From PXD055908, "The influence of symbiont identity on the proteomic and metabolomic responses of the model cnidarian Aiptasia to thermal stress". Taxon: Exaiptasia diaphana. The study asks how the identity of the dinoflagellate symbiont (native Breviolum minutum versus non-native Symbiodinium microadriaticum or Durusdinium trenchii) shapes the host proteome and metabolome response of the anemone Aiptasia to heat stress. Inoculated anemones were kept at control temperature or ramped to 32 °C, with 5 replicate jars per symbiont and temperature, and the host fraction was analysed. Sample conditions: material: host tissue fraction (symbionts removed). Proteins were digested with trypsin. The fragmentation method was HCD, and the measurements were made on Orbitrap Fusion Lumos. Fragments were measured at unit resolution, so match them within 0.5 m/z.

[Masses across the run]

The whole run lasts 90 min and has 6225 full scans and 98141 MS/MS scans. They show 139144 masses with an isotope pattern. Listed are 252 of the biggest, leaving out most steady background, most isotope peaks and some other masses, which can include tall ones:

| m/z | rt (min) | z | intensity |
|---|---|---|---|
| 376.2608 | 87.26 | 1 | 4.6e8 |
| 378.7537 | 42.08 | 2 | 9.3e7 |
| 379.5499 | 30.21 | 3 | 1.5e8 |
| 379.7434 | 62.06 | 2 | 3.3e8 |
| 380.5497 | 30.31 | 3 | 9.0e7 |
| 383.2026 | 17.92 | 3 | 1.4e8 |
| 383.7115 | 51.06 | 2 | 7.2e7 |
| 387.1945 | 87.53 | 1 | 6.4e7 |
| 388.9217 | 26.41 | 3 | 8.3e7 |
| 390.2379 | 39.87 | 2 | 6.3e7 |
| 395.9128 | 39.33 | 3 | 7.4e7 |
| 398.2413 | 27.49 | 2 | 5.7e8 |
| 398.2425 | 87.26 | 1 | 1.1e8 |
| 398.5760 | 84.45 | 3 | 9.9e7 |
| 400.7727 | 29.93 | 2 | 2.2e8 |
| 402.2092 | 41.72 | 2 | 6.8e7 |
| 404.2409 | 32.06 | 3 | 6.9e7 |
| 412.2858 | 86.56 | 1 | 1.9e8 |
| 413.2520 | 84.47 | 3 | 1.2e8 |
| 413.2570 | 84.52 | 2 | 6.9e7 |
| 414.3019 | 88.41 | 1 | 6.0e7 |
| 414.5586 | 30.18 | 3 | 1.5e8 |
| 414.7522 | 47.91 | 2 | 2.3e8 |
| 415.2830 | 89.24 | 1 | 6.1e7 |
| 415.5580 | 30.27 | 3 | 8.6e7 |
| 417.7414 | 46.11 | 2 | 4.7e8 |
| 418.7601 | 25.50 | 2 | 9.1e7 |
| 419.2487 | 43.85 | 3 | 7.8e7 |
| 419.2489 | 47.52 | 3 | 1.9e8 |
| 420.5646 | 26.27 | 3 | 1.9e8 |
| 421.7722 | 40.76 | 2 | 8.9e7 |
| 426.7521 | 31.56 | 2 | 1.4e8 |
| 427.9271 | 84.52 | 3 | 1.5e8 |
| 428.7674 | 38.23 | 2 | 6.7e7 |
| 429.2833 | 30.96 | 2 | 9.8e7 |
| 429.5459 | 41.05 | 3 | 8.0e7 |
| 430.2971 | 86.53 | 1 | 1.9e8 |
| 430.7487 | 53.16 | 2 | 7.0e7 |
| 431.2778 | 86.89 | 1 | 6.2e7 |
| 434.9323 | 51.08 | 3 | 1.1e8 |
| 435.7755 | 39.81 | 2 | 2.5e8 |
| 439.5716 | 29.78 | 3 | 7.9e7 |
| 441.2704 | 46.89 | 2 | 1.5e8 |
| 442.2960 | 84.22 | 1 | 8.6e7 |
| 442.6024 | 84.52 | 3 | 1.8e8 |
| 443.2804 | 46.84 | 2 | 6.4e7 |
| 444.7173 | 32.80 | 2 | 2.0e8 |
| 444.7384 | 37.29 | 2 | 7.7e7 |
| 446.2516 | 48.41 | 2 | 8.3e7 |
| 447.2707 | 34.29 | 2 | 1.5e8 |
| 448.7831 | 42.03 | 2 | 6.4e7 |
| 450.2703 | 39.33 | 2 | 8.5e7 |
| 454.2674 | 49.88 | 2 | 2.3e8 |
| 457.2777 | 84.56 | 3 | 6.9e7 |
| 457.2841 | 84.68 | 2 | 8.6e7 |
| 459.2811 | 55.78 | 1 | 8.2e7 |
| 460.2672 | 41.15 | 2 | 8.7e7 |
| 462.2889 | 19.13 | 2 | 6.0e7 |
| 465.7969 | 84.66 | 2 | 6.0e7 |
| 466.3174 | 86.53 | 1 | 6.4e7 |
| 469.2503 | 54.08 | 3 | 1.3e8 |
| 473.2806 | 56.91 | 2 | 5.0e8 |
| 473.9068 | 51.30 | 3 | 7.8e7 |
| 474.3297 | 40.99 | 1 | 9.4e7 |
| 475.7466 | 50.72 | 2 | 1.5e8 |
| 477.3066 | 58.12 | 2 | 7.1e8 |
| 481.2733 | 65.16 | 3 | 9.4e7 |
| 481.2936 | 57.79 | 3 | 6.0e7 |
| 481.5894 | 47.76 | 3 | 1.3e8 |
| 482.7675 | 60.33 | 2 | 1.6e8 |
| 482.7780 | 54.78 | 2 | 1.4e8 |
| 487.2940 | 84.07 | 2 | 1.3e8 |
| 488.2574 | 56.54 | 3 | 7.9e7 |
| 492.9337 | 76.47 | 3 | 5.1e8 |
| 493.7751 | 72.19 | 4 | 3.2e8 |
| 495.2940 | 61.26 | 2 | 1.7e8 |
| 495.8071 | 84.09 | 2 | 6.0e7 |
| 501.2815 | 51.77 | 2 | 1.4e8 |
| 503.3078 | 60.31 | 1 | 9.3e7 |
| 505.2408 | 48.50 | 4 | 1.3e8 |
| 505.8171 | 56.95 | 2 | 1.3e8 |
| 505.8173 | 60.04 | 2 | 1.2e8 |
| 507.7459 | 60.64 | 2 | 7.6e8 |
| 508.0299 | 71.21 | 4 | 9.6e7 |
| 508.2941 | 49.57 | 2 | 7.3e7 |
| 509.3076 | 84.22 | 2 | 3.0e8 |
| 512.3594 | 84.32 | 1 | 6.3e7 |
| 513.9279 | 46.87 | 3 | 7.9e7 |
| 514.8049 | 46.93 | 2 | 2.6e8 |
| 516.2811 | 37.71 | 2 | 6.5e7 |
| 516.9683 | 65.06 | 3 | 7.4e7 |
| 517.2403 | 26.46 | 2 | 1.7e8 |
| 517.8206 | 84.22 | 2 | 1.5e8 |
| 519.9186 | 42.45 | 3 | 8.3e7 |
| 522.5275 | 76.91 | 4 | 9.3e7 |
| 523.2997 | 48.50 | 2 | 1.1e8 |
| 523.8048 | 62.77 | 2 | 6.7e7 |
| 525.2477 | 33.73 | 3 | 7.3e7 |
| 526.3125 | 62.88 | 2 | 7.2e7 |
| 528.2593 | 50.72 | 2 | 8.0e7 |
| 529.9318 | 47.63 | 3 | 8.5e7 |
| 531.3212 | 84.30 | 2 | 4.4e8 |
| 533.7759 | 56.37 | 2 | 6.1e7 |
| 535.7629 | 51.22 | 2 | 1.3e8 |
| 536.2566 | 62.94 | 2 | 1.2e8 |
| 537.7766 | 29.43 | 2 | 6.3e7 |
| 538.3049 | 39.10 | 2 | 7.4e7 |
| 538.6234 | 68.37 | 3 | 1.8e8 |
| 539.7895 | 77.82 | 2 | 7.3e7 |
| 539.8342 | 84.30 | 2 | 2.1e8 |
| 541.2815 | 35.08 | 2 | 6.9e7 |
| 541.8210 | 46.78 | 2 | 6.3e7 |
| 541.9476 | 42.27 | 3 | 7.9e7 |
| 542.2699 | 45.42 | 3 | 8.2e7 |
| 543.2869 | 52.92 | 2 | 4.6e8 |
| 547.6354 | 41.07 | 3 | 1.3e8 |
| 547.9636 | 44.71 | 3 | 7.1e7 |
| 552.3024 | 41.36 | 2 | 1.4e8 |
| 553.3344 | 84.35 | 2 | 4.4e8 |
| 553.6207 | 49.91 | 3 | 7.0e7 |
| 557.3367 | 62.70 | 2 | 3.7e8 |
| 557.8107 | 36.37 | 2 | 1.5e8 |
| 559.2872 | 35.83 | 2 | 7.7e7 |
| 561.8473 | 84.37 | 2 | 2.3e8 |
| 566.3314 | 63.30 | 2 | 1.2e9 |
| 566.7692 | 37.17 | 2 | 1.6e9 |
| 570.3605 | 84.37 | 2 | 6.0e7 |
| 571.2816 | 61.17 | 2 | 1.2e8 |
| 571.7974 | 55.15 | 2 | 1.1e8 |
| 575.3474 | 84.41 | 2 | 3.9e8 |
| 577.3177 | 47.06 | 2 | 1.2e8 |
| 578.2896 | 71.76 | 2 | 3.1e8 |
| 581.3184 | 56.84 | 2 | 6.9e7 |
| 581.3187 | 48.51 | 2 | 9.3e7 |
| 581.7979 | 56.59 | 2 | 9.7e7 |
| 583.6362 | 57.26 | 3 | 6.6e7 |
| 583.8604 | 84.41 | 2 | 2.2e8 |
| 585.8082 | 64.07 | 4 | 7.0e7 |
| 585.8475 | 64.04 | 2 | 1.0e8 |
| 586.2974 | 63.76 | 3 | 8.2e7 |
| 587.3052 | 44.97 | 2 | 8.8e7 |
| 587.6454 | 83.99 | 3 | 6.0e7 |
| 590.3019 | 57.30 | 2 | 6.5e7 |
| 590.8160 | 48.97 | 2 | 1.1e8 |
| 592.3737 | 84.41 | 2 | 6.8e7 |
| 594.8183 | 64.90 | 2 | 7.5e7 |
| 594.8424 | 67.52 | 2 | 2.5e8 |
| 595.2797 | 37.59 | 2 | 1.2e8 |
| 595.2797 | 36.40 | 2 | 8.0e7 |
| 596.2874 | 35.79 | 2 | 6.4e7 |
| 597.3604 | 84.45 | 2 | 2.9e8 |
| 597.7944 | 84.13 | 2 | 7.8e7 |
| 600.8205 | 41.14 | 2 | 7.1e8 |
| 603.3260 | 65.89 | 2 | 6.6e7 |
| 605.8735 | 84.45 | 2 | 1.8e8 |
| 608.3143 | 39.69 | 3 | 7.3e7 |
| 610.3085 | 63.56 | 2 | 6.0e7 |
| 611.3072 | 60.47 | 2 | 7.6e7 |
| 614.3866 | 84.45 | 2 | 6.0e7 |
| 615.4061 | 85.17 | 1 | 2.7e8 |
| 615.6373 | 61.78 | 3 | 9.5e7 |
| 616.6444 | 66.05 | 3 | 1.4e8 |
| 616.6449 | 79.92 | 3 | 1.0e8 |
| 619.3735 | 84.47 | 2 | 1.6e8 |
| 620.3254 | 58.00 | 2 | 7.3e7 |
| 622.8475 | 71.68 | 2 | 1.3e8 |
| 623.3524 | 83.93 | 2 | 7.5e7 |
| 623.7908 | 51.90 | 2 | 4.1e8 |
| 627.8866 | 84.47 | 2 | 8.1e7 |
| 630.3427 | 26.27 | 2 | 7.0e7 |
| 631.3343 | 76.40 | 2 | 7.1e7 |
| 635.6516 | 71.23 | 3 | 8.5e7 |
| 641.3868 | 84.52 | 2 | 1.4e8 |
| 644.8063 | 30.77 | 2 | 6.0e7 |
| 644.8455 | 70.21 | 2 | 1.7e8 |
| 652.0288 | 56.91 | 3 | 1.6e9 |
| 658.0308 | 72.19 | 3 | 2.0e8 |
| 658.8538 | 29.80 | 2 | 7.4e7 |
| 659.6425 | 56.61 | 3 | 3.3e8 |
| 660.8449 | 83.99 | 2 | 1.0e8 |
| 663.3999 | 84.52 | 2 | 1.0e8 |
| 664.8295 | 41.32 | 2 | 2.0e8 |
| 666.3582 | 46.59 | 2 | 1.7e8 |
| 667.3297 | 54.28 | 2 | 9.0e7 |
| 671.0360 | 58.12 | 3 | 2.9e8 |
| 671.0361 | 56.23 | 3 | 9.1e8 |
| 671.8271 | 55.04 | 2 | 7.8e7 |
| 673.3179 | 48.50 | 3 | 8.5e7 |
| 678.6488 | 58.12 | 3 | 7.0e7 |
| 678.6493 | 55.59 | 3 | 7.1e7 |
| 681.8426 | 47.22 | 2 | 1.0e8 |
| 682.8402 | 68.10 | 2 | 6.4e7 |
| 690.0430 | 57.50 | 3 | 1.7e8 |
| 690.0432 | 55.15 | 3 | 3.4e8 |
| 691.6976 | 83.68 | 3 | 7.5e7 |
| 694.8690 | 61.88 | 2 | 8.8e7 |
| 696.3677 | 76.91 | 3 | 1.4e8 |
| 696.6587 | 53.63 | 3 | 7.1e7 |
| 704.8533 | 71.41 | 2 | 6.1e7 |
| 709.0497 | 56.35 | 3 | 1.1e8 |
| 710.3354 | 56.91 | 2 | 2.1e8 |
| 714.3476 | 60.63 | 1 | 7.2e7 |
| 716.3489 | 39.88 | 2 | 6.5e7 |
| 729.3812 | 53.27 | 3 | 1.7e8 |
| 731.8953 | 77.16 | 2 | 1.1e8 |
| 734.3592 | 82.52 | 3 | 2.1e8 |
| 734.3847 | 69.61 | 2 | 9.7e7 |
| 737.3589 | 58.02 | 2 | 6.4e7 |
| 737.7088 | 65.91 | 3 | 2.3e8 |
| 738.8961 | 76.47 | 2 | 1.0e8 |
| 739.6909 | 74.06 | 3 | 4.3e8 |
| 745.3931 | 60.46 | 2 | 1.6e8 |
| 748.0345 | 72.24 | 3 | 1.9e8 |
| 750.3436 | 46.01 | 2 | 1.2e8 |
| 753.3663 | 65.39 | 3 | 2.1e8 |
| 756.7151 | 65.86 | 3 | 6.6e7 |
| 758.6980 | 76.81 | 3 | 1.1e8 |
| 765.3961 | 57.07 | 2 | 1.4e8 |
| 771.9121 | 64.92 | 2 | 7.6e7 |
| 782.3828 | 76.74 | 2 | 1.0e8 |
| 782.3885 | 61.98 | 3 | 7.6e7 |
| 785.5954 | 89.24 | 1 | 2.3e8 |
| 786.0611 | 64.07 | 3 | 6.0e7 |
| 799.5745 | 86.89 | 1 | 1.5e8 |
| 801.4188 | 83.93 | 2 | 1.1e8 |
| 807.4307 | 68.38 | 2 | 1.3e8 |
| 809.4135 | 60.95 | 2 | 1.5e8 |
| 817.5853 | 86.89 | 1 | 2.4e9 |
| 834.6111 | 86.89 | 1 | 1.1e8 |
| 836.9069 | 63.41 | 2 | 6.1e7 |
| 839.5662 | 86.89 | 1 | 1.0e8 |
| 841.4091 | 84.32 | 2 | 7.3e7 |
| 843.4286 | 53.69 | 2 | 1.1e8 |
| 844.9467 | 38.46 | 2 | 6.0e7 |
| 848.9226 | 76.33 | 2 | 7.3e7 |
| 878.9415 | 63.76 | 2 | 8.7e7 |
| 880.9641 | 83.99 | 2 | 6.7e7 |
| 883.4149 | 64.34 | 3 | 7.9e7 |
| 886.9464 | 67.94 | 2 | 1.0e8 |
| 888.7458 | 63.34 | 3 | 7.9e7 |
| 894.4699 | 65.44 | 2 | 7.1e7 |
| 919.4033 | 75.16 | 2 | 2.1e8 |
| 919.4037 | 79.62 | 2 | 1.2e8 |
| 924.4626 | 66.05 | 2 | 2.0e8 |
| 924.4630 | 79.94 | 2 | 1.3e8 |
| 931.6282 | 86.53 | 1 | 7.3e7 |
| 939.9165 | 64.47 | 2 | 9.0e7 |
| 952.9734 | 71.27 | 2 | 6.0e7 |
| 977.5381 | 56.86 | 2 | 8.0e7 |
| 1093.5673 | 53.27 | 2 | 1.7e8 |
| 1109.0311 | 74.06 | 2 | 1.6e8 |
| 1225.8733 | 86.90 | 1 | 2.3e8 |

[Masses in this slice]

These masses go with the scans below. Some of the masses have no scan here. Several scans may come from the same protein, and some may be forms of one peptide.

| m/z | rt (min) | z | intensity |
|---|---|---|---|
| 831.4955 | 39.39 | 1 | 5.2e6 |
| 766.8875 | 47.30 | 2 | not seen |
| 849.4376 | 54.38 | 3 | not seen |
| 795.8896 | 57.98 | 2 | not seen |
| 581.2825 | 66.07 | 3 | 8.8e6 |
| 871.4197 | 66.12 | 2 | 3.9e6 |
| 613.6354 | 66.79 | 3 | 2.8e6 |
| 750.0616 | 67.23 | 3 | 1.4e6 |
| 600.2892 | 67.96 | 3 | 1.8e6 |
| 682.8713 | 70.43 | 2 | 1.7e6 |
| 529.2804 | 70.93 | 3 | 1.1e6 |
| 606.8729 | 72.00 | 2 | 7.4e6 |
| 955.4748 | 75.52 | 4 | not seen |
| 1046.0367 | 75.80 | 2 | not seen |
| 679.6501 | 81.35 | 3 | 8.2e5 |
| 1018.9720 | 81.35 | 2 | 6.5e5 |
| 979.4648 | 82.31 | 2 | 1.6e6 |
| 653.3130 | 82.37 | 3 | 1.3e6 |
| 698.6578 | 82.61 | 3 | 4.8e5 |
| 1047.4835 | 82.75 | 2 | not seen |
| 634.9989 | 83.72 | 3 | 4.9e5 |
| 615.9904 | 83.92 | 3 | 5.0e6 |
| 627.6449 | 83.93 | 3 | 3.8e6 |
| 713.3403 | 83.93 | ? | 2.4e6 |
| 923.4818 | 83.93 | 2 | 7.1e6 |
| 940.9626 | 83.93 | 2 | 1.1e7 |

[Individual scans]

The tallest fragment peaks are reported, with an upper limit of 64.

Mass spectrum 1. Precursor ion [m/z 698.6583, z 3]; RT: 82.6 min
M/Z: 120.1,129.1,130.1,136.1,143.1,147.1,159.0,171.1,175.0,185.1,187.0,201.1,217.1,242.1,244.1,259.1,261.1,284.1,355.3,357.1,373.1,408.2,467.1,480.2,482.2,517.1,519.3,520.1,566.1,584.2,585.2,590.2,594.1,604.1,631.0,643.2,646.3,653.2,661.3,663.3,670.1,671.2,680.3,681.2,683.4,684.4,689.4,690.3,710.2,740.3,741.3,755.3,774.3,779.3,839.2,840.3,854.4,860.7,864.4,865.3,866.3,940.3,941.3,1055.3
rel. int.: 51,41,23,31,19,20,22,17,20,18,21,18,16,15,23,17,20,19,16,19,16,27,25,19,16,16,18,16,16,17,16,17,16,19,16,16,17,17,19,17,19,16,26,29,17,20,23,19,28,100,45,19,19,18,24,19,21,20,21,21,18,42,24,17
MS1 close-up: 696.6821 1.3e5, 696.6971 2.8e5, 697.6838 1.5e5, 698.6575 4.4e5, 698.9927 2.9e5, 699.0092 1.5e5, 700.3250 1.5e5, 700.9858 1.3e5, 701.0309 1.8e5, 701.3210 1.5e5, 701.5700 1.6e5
Explained peaks:
- 147.1: y1
- 480.2: y3
- 643.2: y4
- 740.3: y5
- 467.1: b3
- 710.2: b5
- 839.2: b6
- 940.3: b7
- 1055.3: b8
- 519.3: b8-H2O²⁺
- 129.1: a1 or y1-H2O
- 120.1: imm F
- 136.1: imm Y
- 159.0: imm W
- 741.3: y5+i
- 941.3: b7+i
Peptide candidates: {"[Carbamidomethyl]-VYM[Oxidation]NEETDVSIPYFWK": "medium, 65%", "something unlisted": "very low, 35%"}

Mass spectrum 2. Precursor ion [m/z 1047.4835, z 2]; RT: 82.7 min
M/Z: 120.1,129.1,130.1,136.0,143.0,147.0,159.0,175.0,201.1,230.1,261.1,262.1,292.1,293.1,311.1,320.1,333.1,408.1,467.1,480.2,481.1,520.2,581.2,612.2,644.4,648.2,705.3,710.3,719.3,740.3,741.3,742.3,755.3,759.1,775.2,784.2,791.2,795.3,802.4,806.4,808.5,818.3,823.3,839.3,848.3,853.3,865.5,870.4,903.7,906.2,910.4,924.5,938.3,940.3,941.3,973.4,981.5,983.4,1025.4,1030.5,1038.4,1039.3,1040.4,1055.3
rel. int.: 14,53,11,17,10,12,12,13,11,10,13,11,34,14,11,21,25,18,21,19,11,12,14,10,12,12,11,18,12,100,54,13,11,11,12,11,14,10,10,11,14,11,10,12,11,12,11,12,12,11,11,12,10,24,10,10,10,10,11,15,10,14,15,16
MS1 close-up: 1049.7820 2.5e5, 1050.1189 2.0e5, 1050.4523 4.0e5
Explained peaks:
- 147.0: y1
- 333.1: y2
- 480.2: y3
- 740.3: y5
- 853.3: y6
- 520.2: y8²⁺
- 320.1: b2
- 467.1: b3
- 581.2: b4
- 710.3: b5
- 839.3: b6
- 1055.3: b8
- 129.1: a1
- 292.1: a2
- 940.3: b7 or y7
- 120.1: imm F
- 136.0: imm Y
- 159.0: imm W
- 741.3: y5+i
Peptide candidates: {"[Carbamidomethyl]-VYM[Oxidation]NEETDVSIPYFWK": "medium, 75%", "something unlisted": "very low, 25%"}

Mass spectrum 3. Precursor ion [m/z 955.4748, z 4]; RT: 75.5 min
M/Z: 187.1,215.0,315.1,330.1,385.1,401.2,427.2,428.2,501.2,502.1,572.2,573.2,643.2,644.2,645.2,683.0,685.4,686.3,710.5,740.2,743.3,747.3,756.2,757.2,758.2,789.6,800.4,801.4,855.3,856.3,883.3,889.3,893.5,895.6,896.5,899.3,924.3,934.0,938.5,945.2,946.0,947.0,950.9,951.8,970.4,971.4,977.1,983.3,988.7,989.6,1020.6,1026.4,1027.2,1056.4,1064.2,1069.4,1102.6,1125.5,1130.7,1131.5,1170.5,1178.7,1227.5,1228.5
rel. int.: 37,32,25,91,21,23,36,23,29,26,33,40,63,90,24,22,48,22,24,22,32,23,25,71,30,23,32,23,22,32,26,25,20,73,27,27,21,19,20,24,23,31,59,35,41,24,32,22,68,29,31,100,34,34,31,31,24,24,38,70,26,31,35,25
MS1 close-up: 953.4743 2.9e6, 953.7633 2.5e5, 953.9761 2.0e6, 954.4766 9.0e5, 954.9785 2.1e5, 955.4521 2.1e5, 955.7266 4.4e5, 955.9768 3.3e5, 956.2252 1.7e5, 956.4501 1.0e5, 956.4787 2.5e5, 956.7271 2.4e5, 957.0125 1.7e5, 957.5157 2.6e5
Explained peaks:
- 385.1: y3
- 685.4: y7
- 800.4: y8
- 970.4: y10
- 1170.5: y12
- 1227.5: y13
- 683.0: y14²⁺
- 789.6: y16²⁺
- 895.6: y18²⁺
- 977.1: y19²⁺
- 757.2: y22³⁺
- 1178.7: y23²⁺
- 988.7: y28³⁺
- 1026.4: y29³⁺
- 215.0: b2
- 330.1: b3
- 743.3: b7
- 856.3: b8
- 934.0: b17²⁺
- 187.1: a2
- 401.2: a4 or y8²⁺
- 1064.2: b19²⁺ or y30³⁺
- 686.3: y7+i
- 971.4: y10+i
- 1228.5: y13+i
Peptide candidates: {"VDDVSNIIIWGNHSSTQYPDVNHGTVAVDGGSVPIR": "high, 99%"}

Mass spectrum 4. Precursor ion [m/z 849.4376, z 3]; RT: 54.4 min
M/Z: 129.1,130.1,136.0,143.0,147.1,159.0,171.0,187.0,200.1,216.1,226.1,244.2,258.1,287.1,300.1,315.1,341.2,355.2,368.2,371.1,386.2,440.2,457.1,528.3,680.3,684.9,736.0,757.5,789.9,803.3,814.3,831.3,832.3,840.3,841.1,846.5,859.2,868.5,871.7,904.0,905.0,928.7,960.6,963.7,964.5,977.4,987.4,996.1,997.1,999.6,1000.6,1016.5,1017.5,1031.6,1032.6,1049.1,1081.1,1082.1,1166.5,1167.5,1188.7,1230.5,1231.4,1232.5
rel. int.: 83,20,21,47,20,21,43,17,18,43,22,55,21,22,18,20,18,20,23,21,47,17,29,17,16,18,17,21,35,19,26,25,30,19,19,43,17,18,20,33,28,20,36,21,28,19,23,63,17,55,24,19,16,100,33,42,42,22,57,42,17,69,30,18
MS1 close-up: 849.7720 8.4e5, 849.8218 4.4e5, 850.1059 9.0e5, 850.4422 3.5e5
Explained peaks:
- 147.1: y1
- 244.2: y2
- 977.4: y8
- 1230.5: y11
- 680.3: y12²⁺
- 789.9: y14²⁺
- 846.5: y15²⁺
- 904.0: y16²⁺
- 960.6: y17²⁺
- 996.1: y18²⁺
- 1031.6: y19²⁺
- 1081.1: y20²⁺
- 171.0: b2
- 258.1: b3
- 386.2: b4
- 736.0: b15²⁺
- 129.1: y1-H2O
- 226.1: y2-H2O
- 355.2: y3-NH3
- 368.2: b4-H2O
- 143.0: a2
- 528.3: a6
- 1188.7: y22²⁺ or b12
- 136.0: imm Y
- 1231.4: y11+i
Peptide candidates: {"VASQVAALDIGYKPGVNNM[Oxidation]TEQPK": "high, 99%"}

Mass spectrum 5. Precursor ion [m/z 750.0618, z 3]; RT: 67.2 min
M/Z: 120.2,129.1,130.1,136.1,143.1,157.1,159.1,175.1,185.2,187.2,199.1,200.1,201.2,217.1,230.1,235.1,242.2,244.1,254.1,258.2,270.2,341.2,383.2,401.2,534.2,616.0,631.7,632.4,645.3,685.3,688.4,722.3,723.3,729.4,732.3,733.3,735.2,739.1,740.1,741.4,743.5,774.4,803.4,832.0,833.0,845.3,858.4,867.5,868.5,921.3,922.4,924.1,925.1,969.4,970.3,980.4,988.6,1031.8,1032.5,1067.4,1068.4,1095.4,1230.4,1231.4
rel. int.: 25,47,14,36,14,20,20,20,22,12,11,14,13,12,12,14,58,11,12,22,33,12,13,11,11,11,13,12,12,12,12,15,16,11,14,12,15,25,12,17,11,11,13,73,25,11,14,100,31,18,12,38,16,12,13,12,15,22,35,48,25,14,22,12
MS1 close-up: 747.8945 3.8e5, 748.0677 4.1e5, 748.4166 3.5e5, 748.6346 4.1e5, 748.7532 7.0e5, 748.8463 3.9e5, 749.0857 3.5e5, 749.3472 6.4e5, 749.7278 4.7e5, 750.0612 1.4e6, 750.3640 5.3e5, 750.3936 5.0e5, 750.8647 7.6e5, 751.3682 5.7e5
Explained peaks:
- 175.1: y1
- 631.7: y10²⁺
- 739.1: y12²⁺
- 803.4: y13²⁺
- 832.0: y14²⁺
- 867.5: y15²⁺
- 924.1: y16²⁺
- 988.6: y17²⁺
- 1032.5: y18²⁺
- 185.2: b2
- 401.2: b4
- 845.3: b16²⁺
- 254.1: b3-H2O
- 383.2: b4-H2O
- 244.1: a3
- 157.1: a2 or y1-H2O
- 688.4: y5 or y11²⁺
- 136.1: imm Y
Peptide candidates: {"ALSEIAGETLPYSNLEEVRR selected as M+1": "high, 99%"}

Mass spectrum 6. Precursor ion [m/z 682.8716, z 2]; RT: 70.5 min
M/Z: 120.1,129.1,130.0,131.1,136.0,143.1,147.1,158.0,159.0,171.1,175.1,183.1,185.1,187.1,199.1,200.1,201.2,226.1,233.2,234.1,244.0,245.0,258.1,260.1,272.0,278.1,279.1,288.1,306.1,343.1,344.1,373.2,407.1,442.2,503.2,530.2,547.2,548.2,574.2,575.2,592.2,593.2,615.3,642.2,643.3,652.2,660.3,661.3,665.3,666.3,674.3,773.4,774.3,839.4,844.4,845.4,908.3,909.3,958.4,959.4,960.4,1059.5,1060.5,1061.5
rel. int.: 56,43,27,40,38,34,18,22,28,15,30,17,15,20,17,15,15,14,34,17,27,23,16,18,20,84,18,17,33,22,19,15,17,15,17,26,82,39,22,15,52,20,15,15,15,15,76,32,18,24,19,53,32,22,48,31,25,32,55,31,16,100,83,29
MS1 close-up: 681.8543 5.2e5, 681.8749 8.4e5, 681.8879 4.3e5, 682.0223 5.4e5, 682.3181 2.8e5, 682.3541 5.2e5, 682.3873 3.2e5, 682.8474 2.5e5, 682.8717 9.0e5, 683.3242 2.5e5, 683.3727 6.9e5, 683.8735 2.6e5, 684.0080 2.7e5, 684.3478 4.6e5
Explained peaks:
- 175.1: y1
- 547.2: y4
- 660.3: y5
- 773.4: y6
- 844.4: y7
- 958.4: y8
- 1059.5: y9
- 159.0: b1
- 306.1: b2
- 407.1: b3
- 592.2: b5
- 158.0: y1-NH3
- 288.1: b2-H2O
- 503.2: b4-H2O
- 574.2: b5-H2O
- 131.1: a1
- 278.1: a2
- 530.2: y4-NH3 or y9²⁺
- 120.1: imm F
- 548.2: y4+i
- 593.2: b5+i
- 661.3: y5+i
- 774.3: y6+i
- 845.4: y7+i
- 959.4: y8+i
- 1060.5: y9+i
Peptide candidates: {"[Carbamidomethyl]-TFTNAILPFQR": "medium, 80%", "something unlisted": "very low, 20%"}

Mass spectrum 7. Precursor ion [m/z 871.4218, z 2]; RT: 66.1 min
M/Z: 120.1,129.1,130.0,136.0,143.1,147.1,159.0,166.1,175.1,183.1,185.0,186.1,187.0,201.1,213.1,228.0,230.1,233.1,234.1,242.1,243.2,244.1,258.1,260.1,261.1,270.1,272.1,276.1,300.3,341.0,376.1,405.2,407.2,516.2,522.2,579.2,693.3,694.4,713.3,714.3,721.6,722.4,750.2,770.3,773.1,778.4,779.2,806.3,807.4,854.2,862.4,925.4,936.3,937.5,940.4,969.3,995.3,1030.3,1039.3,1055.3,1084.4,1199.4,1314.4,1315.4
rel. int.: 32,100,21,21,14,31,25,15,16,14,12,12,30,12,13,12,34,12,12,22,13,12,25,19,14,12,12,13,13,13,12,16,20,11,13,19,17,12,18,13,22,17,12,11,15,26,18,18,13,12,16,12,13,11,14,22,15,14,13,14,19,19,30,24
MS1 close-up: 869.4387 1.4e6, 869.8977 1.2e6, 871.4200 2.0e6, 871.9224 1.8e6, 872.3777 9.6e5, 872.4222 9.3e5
Explained peaks:
- 147.1: y1
- 260.1: y2
- 407.2: y3
- 522.2: y4
- 579.2: y5
- 693.3: y6
- 806.3: y7
- 969.3: y8
- 1084.4: y9
- 1199.4: y10
- 1314.4: y11
- 778.4: y13²⁺
- 187.0: b2
- 300.3: b3
- 773.1: b7
- 936.3: b8
- 129.1: y1-H2O
- 242.1: y2-H2O
- 159.0: a2
- 272.1: a3
- 862.4: prec-H2O²⁺
- 120.1: imm F
- 136.0: imm Y
- 1315.4: y11+i
Peptide candidates: {"DALKDDDYLNGDFIK": "high, 99%"}

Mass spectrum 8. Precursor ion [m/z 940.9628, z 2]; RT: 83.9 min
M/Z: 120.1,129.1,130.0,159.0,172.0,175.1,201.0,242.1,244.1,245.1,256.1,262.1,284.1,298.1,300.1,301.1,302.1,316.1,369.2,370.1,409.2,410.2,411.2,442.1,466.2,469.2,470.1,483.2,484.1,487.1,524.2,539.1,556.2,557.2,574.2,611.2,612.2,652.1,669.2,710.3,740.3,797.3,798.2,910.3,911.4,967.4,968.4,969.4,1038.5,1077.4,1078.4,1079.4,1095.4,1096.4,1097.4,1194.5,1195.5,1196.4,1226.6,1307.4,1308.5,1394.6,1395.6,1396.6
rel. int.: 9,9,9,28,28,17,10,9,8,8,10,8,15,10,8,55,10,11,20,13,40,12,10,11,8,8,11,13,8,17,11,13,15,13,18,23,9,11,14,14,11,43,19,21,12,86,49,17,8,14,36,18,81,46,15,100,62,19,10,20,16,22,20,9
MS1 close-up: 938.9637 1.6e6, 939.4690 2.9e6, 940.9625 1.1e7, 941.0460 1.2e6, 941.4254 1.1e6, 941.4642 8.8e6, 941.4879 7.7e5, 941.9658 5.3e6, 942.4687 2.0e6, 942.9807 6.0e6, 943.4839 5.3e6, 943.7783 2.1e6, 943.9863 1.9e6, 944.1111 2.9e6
Explained peaks:
- 175.1: y1
- 262.1: y2
- 409.2: y3
- 524.2: y4
- 611.2: y5
- 710.3: y6
- 797.3: y7
- 910.3: y8
- 967.4: y9
- 1095.4: y10
- 1194.5: y11
- 1394.6: y13
- 172.0: b2
- 301.1: b3
- 487.1: b4
- 574.2: b5
- 245.1: y2-NH3
- 1078.4: y10-NH3
- 284.1: b3-NH3
- 469.2: b4-H2O
- 470.1: b4-NH3
- 556.2: b5-H2O
- 669.2: b6-H2O
- 120.1: imm F
- 159.0: imm W
- 410.2: y3+i
- 612.2: y5+i
- 798.2: y7+i
- 911.4: y8+i
- 968.4: y9+i
- 1079.4: y10-NH3+i
- 1096.4: y10+i
- 1195.5: y11+i
- 1395.6: y13+i
Peptide candidates: {"NGEWSIVQGLSVSDFSR": "high, 99%"}

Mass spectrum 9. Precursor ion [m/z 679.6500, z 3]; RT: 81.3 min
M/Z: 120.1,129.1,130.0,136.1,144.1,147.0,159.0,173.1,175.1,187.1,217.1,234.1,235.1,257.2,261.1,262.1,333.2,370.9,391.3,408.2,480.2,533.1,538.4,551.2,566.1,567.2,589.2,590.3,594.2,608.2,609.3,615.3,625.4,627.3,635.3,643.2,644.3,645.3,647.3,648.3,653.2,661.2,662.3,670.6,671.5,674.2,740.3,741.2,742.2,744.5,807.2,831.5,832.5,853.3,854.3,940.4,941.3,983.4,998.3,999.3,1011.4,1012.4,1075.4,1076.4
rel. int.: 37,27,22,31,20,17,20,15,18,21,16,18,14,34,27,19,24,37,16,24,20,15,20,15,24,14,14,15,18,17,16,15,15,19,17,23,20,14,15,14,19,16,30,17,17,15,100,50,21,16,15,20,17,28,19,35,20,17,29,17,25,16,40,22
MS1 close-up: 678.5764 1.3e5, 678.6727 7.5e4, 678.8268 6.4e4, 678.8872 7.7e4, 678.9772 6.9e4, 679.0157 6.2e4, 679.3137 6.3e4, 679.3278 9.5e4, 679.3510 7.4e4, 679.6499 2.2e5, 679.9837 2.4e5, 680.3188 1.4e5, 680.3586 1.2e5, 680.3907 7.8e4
Explained peaks:
- 147.0: y1
- 333.2: y2
- 480.2: y3
- 643.2: y4
- 740.3: y5
- 370.9: y5²⁺
- 940.4: y7
- 653.2: b5
- 998.3: b8
- 853.3: y6 or b14²⁺
- 120.1: imm F
- 136.1: imm Y
- 159.0: imm W
- 741.2: y5+i
- 941.3: y7+i
- 999.3: b8+i
Peptide candidates: {"VYM[Oxidation]NEETDVSIPYFWK": "high, 99%"}

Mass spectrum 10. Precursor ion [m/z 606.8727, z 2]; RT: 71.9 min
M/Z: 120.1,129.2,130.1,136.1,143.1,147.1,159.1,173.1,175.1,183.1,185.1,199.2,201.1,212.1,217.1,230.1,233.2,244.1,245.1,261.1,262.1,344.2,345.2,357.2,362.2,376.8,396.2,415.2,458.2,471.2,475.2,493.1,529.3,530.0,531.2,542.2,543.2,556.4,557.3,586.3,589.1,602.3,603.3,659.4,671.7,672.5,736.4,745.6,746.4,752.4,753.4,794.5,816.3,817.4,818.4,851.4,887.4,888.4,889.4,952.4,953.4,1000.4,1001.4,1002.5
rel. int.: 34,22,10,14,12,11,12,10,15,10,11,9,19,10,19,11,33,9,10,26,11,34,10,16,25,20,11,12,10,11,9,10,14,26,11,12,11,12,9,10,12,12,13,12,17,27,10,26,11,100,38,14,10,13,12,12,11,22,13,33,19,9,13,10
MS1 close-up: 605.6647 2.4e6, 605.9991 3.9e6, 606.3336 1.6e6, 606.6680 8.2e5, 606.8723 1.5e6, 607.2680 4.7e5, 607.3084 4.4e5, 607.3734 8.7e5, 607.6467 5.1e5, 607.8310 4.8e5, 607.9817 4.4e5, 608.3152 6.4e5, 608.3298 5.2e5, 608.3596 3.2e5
Explained peaks:
- 147.1: y1
- 357.2: y3
- 471.2: y4
- 542.2: y5
- 752.4: y7
- 376.8: y7²⁺
- 851.4: y8
- 952.4: y9
- 261.1: b2
- 362.2: b3
- 344.2: b3-H2O
- 233.2: a2
- 120.1: imm F
- 753.4: y7+i
Peptide candidates: {"IFTVPIANPLK": "high, 99%"}

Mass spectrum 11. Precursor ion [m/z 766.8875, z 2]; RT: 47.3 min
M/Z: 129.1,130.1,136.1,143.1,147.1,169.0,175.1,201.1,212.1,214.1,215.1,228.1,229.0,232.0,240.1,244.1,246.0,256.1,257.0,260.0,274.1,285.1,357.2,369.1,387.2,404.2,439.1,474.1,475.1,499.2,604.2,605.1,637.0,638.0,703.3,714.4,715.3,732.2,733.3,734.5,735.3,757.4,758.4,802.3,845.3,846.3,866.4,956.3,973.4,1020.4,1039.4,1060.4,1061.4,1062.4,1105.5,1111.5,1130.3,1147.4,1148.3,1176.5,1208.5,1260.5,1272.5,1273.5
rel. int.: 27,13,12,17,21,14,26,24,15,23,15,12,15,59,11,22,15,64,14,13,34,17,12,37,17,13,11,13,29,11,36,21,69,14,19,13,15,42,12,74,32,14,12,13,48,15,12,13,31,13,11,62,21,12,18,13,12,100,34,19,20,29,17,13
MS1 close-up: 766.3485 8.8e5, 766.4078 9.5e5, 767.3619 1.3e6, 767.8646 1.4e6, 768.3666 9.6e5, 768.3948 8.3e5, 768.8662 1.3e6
Explained peaks:
- 147.1: y1
- 244.1: y2
- 1272.5: y11
- 637.0: y11²⁺
- 260.0: b2
- 357.2: b3
- 129.1: y1-H2O
- 714.4: b6-NH3
- 232.0: a2
- 757.4: prec-H2O²⁺
- 1273.5: y11+i
Peptide candidates: {"C[Carbamidomethyl]VPNLM[Oxidation]LQQTSPK selected as M+1": "very low, 35%", "something unlisted": "medium, 65%"}

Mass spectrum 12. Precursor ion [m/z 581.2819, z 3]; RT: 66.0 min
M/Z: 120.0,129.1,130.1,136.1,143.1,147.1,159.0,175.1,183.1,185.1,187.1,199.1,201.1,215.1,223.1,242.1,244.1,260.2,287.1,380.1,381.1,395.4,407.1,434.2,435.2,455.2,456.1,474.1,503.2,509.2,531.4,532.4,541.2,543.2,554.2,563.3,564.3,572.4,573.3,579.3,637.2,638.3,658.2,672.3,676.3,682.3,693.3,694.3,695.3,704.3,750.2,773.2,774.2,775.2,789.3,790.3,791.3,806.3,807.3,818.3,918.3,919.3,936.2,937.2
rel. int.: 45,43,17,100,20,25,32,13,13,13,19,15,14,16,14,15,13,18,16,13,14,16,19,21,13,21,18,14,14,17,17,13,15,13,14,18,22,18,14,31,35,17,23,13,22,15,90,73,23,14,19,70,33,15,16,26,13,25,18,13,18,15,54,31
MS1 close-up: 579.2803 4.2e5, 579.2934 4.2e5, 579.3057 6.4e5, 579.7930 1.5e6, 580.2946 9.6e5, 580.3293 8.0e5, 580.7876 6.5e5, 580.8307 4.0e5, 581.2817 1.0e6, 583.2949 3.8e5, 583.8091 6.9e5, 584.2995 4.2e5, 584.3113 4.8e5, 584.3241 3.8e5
Same neutral mass as scan 7, at another charge and at about the same time. The peaks in common include that scan's b7, b8, y1, y2, y3, y5, y6 and y7.
Explained peaks:
- 147.1: y1
- 260.2: y2
- 407.1: y3
- 579.3: y5
- 693.3: y6
- 806.3: y7
- 187.1: b2
- 543.2: b5
- 658.2: b6
- 773.2: b7
- 936.2: b8
- 242.1: y2-H2O
- 676.3: y6-NH3
- 159.0: a2
- 789.3: b14-H2O²⁺ or y7-NH3
- 120.0: imm F
- 136.1: imm Y
- 774.2: b7+i
- 937.2: b8+i
Peptide candidates: {"DALKDDDYLNGDFIK": "high, 99%"}

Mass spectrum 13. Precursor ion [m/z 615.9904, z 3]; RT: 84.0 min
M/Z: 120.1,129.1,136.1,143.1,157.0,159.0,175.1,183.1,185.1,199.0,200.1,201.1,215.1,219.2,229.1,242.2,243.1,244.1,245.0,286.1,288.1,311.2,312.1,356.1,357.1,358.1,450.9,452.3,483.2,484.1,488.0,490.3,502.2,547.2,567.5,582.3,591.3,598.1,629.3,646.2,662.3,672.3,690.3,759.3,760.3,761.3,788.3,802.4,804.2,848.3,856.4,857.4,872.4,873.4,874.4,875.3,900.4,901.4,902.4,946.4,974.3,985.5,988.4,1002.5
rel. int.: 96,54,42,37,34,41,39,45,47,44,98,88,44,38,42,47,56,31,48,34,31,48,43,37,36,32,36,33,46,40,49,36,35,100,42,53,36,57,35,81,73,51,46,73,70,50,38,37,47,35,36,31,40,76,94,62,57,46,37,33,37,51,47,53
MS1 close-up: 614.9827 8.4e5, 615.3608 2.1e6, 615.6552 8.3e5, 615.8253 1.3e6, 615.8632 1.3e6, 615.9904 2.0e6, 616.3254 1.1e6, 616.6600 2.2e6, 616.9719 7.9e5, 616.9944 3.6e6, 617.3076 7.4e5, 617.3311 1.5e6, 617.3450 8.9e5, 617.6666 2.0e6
Explained peaks:
- 175.1: y1
- 490.3: y4
- 547.2: y5
- 646.2: y6
- 759.3: y7
- 872.4: y8
- 200.1: b2
- 804.2: b7
- 452.3: b8²⁺
- 974.3: b9
- 157.0: y1-H2O
- 120.1: imm F
Peptide candidates: {"QAFDNIDVAILVGAM[Oxidation]PR": "high, 98%"}

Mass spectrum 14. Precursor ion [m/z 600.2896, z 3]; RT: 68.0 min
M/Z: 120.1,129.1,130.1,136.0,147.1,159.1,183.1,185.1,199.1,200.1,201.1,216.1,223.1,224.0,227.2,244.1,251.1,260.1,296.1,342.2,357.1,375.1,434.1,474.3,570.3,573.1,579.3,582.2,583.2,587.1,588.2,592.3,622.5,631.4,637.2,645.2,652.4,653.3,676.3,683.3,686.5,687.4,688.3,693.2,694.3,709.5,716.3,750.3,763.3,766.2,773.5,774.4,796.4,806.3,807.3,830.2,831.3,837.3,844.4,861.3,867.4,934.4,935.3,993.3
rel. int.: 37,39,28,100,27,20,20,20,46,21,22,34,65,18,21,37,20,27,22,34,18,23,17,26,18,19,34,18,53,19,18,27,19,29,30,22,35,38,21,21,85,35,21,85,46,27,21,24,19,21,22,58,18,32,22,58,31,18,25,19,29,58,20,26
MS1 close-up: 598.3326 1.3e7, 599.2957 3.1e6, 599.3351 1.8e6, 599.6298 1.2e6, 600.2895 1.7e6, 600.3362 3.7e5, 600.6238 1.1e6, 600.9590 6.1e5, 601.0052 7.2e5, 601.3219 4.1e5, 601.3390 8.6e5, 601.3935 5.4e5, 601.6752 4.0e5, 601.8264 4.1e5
Compared with scan 7, this peptide measures about 57.02 Da heavier. Shared peaks include scan 7's y1, y2, y5, y6 and y7. Shifted by that mass: that scan's b2 to 244.1, b3 to 357.1, b7 to 830.2, b8 to 993.3.
Explained peaks:
- 147.1: y1
- 260.1: y2
- 579.3: y5
- 693.2: y6
- 806.3: y7
- 244.1: b2
- 357.1: b3
- 830.2: b7
- 993.3: b8
- 129.1: y1-H2O
- 582.2: b5-H2O
- 583.2: b5-NH3
- 216.1: a2
- 120.1: imm F
- 136.0: imm Y
- 694.3: y6+i
- 831.3: b7+i
Peptide candidates: {"[Carbamidomethyl]-DALKDDDYLNGDFIK": "low, 60%", "D[Carbamidomethyl]ALKDDDYLNGDFIK": "very low, 10%", "something unlisted": "very low, 30%"}
These differ only in where the modification sits.

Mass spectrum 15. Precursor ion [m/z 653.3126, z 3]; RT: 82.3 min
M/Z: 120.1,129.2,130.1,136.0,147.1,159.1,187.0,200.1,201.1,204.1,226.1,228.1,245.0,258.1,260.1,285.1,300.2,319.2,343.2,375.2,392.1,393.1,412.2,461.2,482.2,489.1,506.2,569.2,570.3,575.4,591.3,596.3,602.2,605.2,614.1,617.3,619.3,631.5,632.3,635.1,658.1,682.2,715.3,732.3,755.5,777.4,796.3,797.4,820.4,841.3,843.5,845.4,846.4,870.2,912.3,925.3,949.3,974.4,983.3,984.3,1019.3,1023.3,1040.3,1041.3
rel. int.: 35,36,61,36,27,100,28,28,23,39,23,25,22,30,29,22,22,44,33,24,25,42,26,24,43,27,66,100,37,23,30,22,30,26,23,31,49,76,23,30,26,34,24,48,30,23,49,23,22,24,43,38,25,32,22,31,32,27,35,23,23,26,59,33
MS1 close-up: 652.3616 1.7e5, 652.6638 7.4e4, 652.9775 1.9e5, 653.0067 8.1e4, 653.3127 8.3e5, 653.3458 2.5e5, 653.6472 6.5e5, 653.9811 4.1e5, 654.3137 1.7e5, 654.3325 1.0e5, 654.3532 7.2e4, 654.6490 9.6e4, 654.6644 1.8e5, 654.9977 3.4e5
Explained peaks:
- 147.1: y1
- 204.1: y2
- 319.2: y3
- 482.2: y4
- 569.2: y5
- 285.1: y5²⁺
- 682.2: y6
- 796.3: y7
- 925.3: y8
- 1040.3: y9
- 614.1: y10²⁺
- 228.1: b2
- 343.2: b3
- 506.2: b4
- 619.3: b5
- 732.3: b6
- 820.4: b13²⁺
- 187.0: y2-NH3
- 489.1: b4-NH3
- 602.2: b5-NH3
- 715.3: b6-NH3
- 200.1: a2
- 136.0: imm Y
- 159.1: imm W
- 570.3: y5+i
- 797.4: y7+i
- 1041.3: y9+i
Peptide candidates: {"INDYLLWDENLSYDGK": "high, 99%"}

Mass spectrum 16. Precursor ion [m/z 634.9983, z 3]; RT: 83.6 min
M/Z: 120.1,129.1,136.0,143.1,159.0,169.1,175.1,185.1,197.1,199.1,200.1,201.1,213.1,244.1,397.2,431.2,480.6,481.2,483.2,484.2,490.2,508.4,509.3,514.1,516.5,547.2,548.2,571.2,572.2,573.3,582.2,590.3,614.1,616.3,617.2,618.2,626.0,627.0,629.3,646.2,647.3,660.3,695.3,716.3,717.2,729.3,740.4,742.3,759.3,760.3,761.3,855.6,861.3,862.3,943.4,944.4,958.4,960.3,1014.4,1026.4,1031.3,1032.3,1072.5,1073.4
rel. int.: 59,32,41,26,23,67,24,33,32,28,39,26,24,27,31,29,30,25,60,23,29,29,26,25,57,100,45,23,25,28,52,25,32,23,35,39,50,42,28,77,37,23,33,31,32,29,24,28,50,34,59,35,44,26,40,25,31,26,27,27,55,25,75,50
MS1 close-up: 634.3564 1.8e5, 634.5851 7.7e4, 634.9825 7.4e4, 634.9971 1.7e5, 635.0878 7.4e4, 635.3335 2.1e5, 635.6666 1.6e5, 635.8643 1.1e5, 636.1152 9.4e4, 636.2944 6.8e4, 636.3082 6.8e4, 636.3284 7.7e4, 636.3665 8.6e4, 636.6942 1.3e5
Relative to scan 13, the neutral mass is about 57.02 Da heavier. Shared peaks include scan 13's b2, y1, y4, y5, y6 and y7. Shifted by that mass, divided by the ion's charge: that scan's b7 to 861.3, b8²⁺ to 480.6, b9 to 1031.3.
Explained peaks:
- 175.1: y1
- 490.2: y4
- 547.2: y5
- 646.2: y6
- 759.3: y7
- 943.4: y9
- 200.1: b2
- 861.3: b7
- 431.2: b7²⁺
- 960.3: b8
- 480.6: b8²⁺
- 1031.3: b9
- 516.5: b9²⁺
- 573.3: b10²⁺
- 742.3: y7-NH3
- 729.3: b6-NH3
- 1014.4: b9-NH3
- 120.1: imm F
- 548.2: y5+i
- 647.3: y6+i
- 862.3: b7+i
- 944.4: y9+i
- 1032.3: b9+i
Peptide candidates: {"QAFD[Carbamidomethyl]NIDVAILVGAM[Oxidation]PR": "low, 60%", "[Carbamidomethyl]-QAFDNIDVAILVGAM[Oxidation]PR": "very low, 5%", "something unlisted": "very low, 35%"}
These differ only in where the modification sits.

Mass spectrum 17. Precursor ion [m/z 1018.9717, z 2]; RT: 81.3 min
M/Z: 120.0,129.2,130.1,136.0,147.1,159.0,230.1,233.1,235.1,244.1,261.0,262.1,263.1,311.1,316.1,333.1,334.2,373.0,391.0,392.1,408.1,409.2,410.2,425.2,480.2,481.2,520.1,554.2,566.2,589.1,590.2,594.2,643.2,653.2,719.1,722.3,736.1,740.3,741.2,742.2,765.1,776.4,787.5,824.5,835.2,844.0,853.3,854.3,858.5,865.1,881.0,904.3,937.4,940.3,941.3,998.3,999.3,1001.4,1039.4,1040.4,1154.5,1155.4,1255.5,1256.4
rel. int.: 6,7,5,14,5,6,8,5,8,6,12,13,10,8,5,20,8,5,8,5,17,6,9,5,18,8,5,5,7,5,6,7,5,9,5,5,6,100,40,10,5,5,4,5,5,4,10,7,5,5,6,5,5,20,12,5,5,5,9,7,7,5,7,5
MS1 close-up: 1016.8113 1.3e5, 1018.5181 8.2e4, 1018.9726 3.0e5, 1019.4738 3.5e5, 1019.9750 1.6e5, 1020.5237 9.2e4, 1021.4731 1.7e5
Same neutral mass as scan 9, in a different charge state and at about the same time. The peaks in common include scan 9's b5, b8, y1, y2, y3, y4, y5 and y7.
Explained peaks:
- 147.1: y1
- 333.1: y2
- 480.2: y3
- 643.2: y4
- 740.3: y5
- 853.3: y6
- 940.3: y7
- 1039.4: y8
- 1154.5: y9
- 1255.5: y10
- 410.2: b3
- 653.2: b5
- 998.3: b8
- 316.1: y2-NH3
- 722.3: y5-H2O
- 765.1: b6-NH3
- 235.1: a2
- 120.0: imm F
- 136.0: imm Y
- 159.0: imm W
- 741.2: y5+i
- 854.3: y6+i
- 941.3: y7+i
- 1040.4: y8+i
- 1155.4: y9+i
- 1256.4: y10+i
Peptide candidates: {"VYM[Oxidation]NEETDVSIPYFWK": "high, 99%"}

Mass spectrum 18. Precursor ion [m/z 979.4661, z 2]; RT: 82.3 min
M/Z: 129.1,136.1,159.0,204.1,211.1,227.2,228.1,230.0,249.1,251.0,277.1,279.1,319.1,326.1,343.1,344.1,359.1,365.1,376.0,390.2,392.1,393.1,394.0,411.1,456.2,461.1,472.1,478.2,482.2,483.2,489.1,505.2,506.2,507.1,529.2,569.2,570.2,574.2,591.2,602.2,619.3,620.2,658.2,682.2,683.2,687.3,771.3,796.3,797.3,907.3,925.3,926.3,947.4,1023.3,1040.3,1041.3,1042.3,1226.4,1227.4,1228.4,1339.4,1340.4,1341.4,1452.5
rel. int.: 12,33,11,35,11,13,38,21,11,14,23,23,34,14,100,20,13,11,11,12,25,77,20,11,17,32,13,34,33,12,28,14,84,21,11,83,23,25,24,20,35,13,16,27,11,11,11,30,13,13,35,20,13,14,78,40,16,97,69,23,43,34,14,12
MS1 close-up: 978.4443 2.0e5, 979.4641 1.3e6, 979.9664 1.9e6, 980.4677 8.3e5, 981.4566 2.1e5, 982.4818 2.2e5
Same neutral mass as scan 15, in a different charge state and at about the same time. The peaks in common include scan 15's y2, y3, y4, y5, y6, y7, y8 and y9.
Explained peaks:
- 204.1: y2
- 319.1: y3
- 482.2: y4
- 569.2: y5
- 682.2: y6
- 796.3: y7
- 925.3: y8
- 1040.3: y9
- 1226.4: y10
- 1339.4: y11
- 1452.5: y12
- 228.1: b2
- 343.1: b3
- 506.2: b4
- 619.3: b5
- 129.1: y1-H2O
- 1023.3: y9-NH3
- 211.1: b2-NH3
- 326.1: b3-NH3
- 489.1: b4-NH3
- 602.2: b5-NH3
- 478.2: a4
- 591.2: a5
- 136.1: imm Y
- 159.0: imm W
- 483.2: y4+i
- 507.1: b4+i
- 570.2: y5+i
- 620.2: b5+i
- 683.2: y6+i
- 797.3: y7+i
- 926.3: y8+i
- 1041.3: y9+i
- 1227.4: y10+i
- 1340.4: y11+i
Peptide candidates: {"INDYLLWDENLSYDGK": "high, 99%"}

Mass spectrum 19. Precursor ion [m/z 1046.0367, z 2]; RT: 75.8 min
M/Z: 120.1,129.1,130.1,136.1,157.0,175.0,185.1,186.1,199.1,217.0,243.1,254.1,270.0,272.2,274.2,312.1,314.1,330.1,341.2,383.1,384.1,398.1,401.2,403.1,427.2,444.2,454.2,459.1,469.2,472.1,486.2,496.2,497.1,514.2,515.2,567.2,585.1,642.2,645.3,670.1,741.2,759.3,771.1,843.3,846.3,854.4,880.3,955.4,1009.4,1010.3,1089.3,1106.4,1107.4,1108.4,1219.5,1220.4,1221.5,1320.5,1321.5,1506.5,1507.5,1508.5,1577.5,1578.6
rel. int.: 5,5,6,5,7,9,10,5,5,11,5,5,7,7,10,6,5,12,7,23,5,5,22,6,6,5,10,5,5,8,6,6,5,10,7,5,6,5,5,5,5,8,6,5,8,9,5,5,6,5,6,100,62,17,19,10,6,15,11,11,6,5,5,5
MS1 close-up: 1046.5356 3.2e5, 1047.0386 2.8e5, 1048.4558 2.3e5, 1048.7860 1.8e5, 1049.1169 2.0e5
Explained peaks:
- 175.0: y1
- 274.2: y2
- 403.1: y3
- 645.3: y5
- 759.3: y6
- 846.3: y7
- 1009.4: y8
- 1106.4: y9
- 1219.5: y10
- 1320.5: y11
- 1506.5: y13
- 185.1: b2
- 272.2: b3
- 401.2: b4
- 514.2: b5
- 585.1: b6
- 642.2: b7
- 741.2: y6-H2O
- 1089.3: y9-NH3
- 254.1: b3-H2O
- 383.1: b4-H2O
- 496.2: b5-H2O
- 567.2: b6-H2O
- 854.4: b9-H2O
- 486.2: a5
- 136.1: imm Y
- 384.1: b4-H2O+i
- 1107.4: y9+i
- 1220.4: y10+i
- 1321.5: y11+i
- 1507.5: y13+i
Peptide candidates: {"ALSEIAGETLPYSNLEEVR": "high, 99%"}

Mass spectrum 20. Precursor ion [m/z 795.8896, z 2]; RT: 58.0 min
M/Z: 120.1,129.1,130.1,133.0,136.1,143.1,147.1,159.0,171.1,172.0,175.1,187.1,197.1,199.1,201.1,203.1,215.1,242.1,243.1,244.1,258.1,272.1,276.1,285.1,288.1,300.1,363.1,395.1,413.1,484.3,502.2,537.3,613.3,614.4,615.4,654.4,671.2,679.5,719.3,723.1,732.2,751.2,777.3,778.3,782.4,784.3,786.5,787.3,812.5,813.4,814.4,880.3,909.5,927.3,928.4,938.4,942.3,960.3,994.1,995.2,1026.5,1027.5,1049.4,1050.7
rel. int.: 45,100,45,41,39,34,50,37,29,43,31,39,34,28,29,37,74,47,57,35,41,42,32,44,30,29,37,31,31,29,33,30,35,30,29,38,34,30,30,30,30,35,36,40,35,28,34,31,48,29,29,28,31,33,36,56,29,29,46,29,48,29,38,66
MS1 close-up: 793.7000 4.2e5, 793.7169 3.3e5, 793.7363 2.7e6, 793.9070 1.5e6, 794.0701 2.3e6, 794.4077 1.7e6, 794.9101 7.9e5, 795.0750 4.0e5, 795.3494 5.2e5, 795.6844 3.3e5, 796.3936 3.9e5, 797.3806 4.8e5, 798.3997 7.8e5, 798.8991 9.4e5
Explained peaks:
- 203.1: y2
- 363.1: y3
- 243.1: b2
- 484.3: b4
- 613.3: b5
- 927.3: b8
- 1026.5: b9
- 960.3: y9-H2O
- 215.1: a2
- 1027.5: b9+i
Peptide candidates: {"ELLQEKDAVSDC[Carbamidomethyl]LA": "high, 99%"}

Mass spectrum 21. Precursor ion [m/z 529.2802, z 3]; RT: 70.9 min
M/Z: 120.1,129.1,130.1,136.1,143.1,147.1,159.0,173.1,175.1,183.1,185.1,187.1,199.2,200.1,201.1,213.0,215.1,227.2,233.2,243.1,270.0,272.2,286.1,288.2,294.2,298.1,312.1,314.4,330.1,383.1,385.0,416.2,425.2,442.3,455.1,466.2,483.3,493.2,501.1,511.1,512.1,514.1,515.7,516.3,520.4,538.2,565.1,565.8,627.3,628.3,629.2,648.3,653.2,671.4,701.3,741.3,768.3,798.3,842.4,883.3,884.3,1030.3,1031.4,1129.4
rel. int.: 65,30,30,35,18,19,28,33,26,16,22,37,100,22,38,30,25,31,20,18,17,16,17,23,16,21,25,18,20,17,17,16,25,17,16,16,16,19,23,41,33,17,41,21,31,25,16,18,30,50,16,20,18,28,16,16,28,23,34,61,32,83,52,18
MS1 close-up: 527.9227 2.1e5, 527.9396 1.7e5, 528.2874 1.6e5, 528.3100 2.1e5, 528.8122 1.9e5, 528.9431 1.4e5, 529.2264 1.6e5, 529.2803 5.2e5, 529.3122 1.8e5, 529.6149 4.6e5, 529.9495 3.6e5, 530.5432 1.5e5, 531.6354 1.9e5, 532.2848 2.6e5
Explained peaks:
- 175.1: y1
- 288.2: y2
- 425.2: y3
- 213.0: y3²⁺
- 538.2: y4
- 653.2: y5
- 768.3: y6
- 385.0: y6²⁺
- 883.3: y7
- 442.3: y7²⁺
- 1030.3: y8
- 515.7: y8²⁺
- 1129.4: y9
- 565.1: y9²⁺
- 227.2: b2
- 199.2: a2
- 270.0: y2-H2O or y4²⁺
- 120.1: imm F
- 884.3: y7+i
- 1031.4: y8+i
Peptide candidates: {"LIETVFDDDLHLR": "high, 99%"}

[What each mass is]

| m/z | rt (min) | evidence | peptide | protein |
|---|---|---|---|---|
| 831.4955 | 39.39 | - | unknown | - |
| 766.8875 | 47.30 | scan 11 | C[Carbamidomethyl]VPNLM[Oxidation]LQQTSPK selected as M+1 (only a guess) | Integrin alpha-2 domain-containing protein (A0A913YL86), if the peptide is right |
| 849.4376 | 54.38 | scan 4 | VASQVAALDIGYKPGVNNM[Oxidation]TEQPK | NADH-ubiquinone oxidoreductase 75 kDa subunit, mitochondrial (A0A913Y037) |
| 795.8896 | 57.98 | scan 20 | ELLQEKDAVSDC[Carbamidomethyl]LA | Malate dehydrogenase (A0A913XKD0) |
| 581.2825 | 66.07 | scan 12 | DALKDDDYLNGDFIK | Malate dehydrogenase (A0A913XKD0) |
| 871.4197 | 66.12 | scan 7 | DALKDDDYLNGDFIK | Malate dehydrogenase (A0A913XKD0) |
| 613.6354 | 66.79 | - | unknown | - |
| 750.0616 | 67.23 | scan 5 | ALSEIAGETLPYSNLEEVRR selected as M+1 | NADH-ubiquinone oxidoreductase 75 kDa subunit, mitochondrial (A0A913Y037) |
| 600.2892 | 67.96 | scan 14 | [Carbamidomethyl]-DALKDDDYLNGDFIK (uncertain) | Malate dehydrogenase (A0A913XKD0), if the peptide is right |
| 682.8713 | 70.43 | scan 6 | [Carbamidomethyl]-TFTNAILPFQR (uncertain) | Integrin alpha-2 domain-containing protein (A0A913YL86), if the peptide is right |
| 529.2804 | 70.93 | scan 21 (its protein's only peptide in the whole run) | LIETVFDDDLHLR | 2-amino-3-carboxymuconate-6-semialdehyde decarboxylase (A0A913XMW4) (rests on one peptide) |
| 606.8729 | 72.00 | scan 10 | IFTVPIANPLK | Integrin alpha-2 domain-containing protein (A0A913YL86) |
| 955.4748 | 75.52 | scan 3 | VDDVSNIIIWGNHSSTQYPDVNHGTVAVDGGSVPIR | Malate dehydrogenase (A0A913XKD0) |
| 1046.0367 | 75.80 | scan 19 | ALSEIAGETLPYSNLEEVR | NADH-ubiquinone oxidoreductase 75 kDa subunit, mitochondrial (A0A913Y037) |
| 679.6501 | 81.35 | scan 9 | VYM[Oxidation]NEETDVSIPYFWK | Elongation factor 1-gamma (A0A913WZY6) |
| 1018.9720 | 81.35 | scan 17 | VYM[Oxidation]NEETDVSIPYFWK | Elongation factor 1-gamma (A0A913WZY6) |
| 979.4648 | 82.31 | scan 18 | INDYLLWDENLSYDGK | Elongation factor 1-gamma (A0A913WZY6) |
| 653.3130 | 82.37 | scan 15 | INDYLLWDENLSYDGK | Elongation factor 1-gamma (A0A913WZY6) |
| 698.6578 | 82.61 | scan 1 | [Carbamidomethyl]-VYM[Oxidation]NEETDVSIPYFWK (uncertain) | Elongation factor 1-gamma (A0A913WZY6), if the peptide is right |
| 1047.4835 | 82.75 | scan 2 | [Carbamidomethyl]-VYM[Oxidation]NEETDVSIPYFWK (uncertain) | Elongation factor 1-gamma (A0A913WZY6), if the peptide is right |
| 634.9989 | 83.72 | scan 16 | QAFD[Carbamidomethyl]NIDVAILVGAM[Oxidation]PR (uncertain) | Malate dehydrogenase (A0A913XKD0), if the peptide is right |
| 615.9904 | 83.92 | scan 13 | QAFDNIDVAILVGAM[Oxidation]PR | Malate dehydrogenase (A0A913XKD0) |
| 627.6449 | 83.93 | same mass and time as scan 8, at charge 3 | NGEWSIVQGLSVSDFSR | Malate dehydrogenase (A0A913XKD0) |
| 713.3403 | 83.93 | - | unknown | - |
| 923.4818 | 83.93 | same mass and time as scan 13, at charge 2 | QAFDNIDVAILVGAM[Oxidation]PR | Malate dehydrogenase (A0A913XKD0) |
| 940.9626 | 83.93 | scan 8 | NGEWSIVQGLSVSDFSR | Malate dehydrogenase (A0A913XKD0) |

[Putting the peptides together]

- Scans 3, 7, 8, 12, 13 and 20: 5 peptides of Malate dehydrogenase (A0A913XKD0). These scans cover residues 76-92, 175-225, 294-310 and 319-332 of its 332 residues. Scans 14 and 16 may belong here too.
- Scans 4, 5 and 19: 3 peptides of NADH-ubiquinone oxidoreductase 75 kDa subunit, mitochondrial (A0A913Y037). These scans cover residues 538-561 and 643-662 of its 735 residues.
- Scans 9, 15, 17 and 18: 2 peptides of Elongation factor 1-gamma (A0A913WZY6). These scans cover residues 281-296 and 397-412 of its 421 residues. Scans 1 and 2 may belong here too.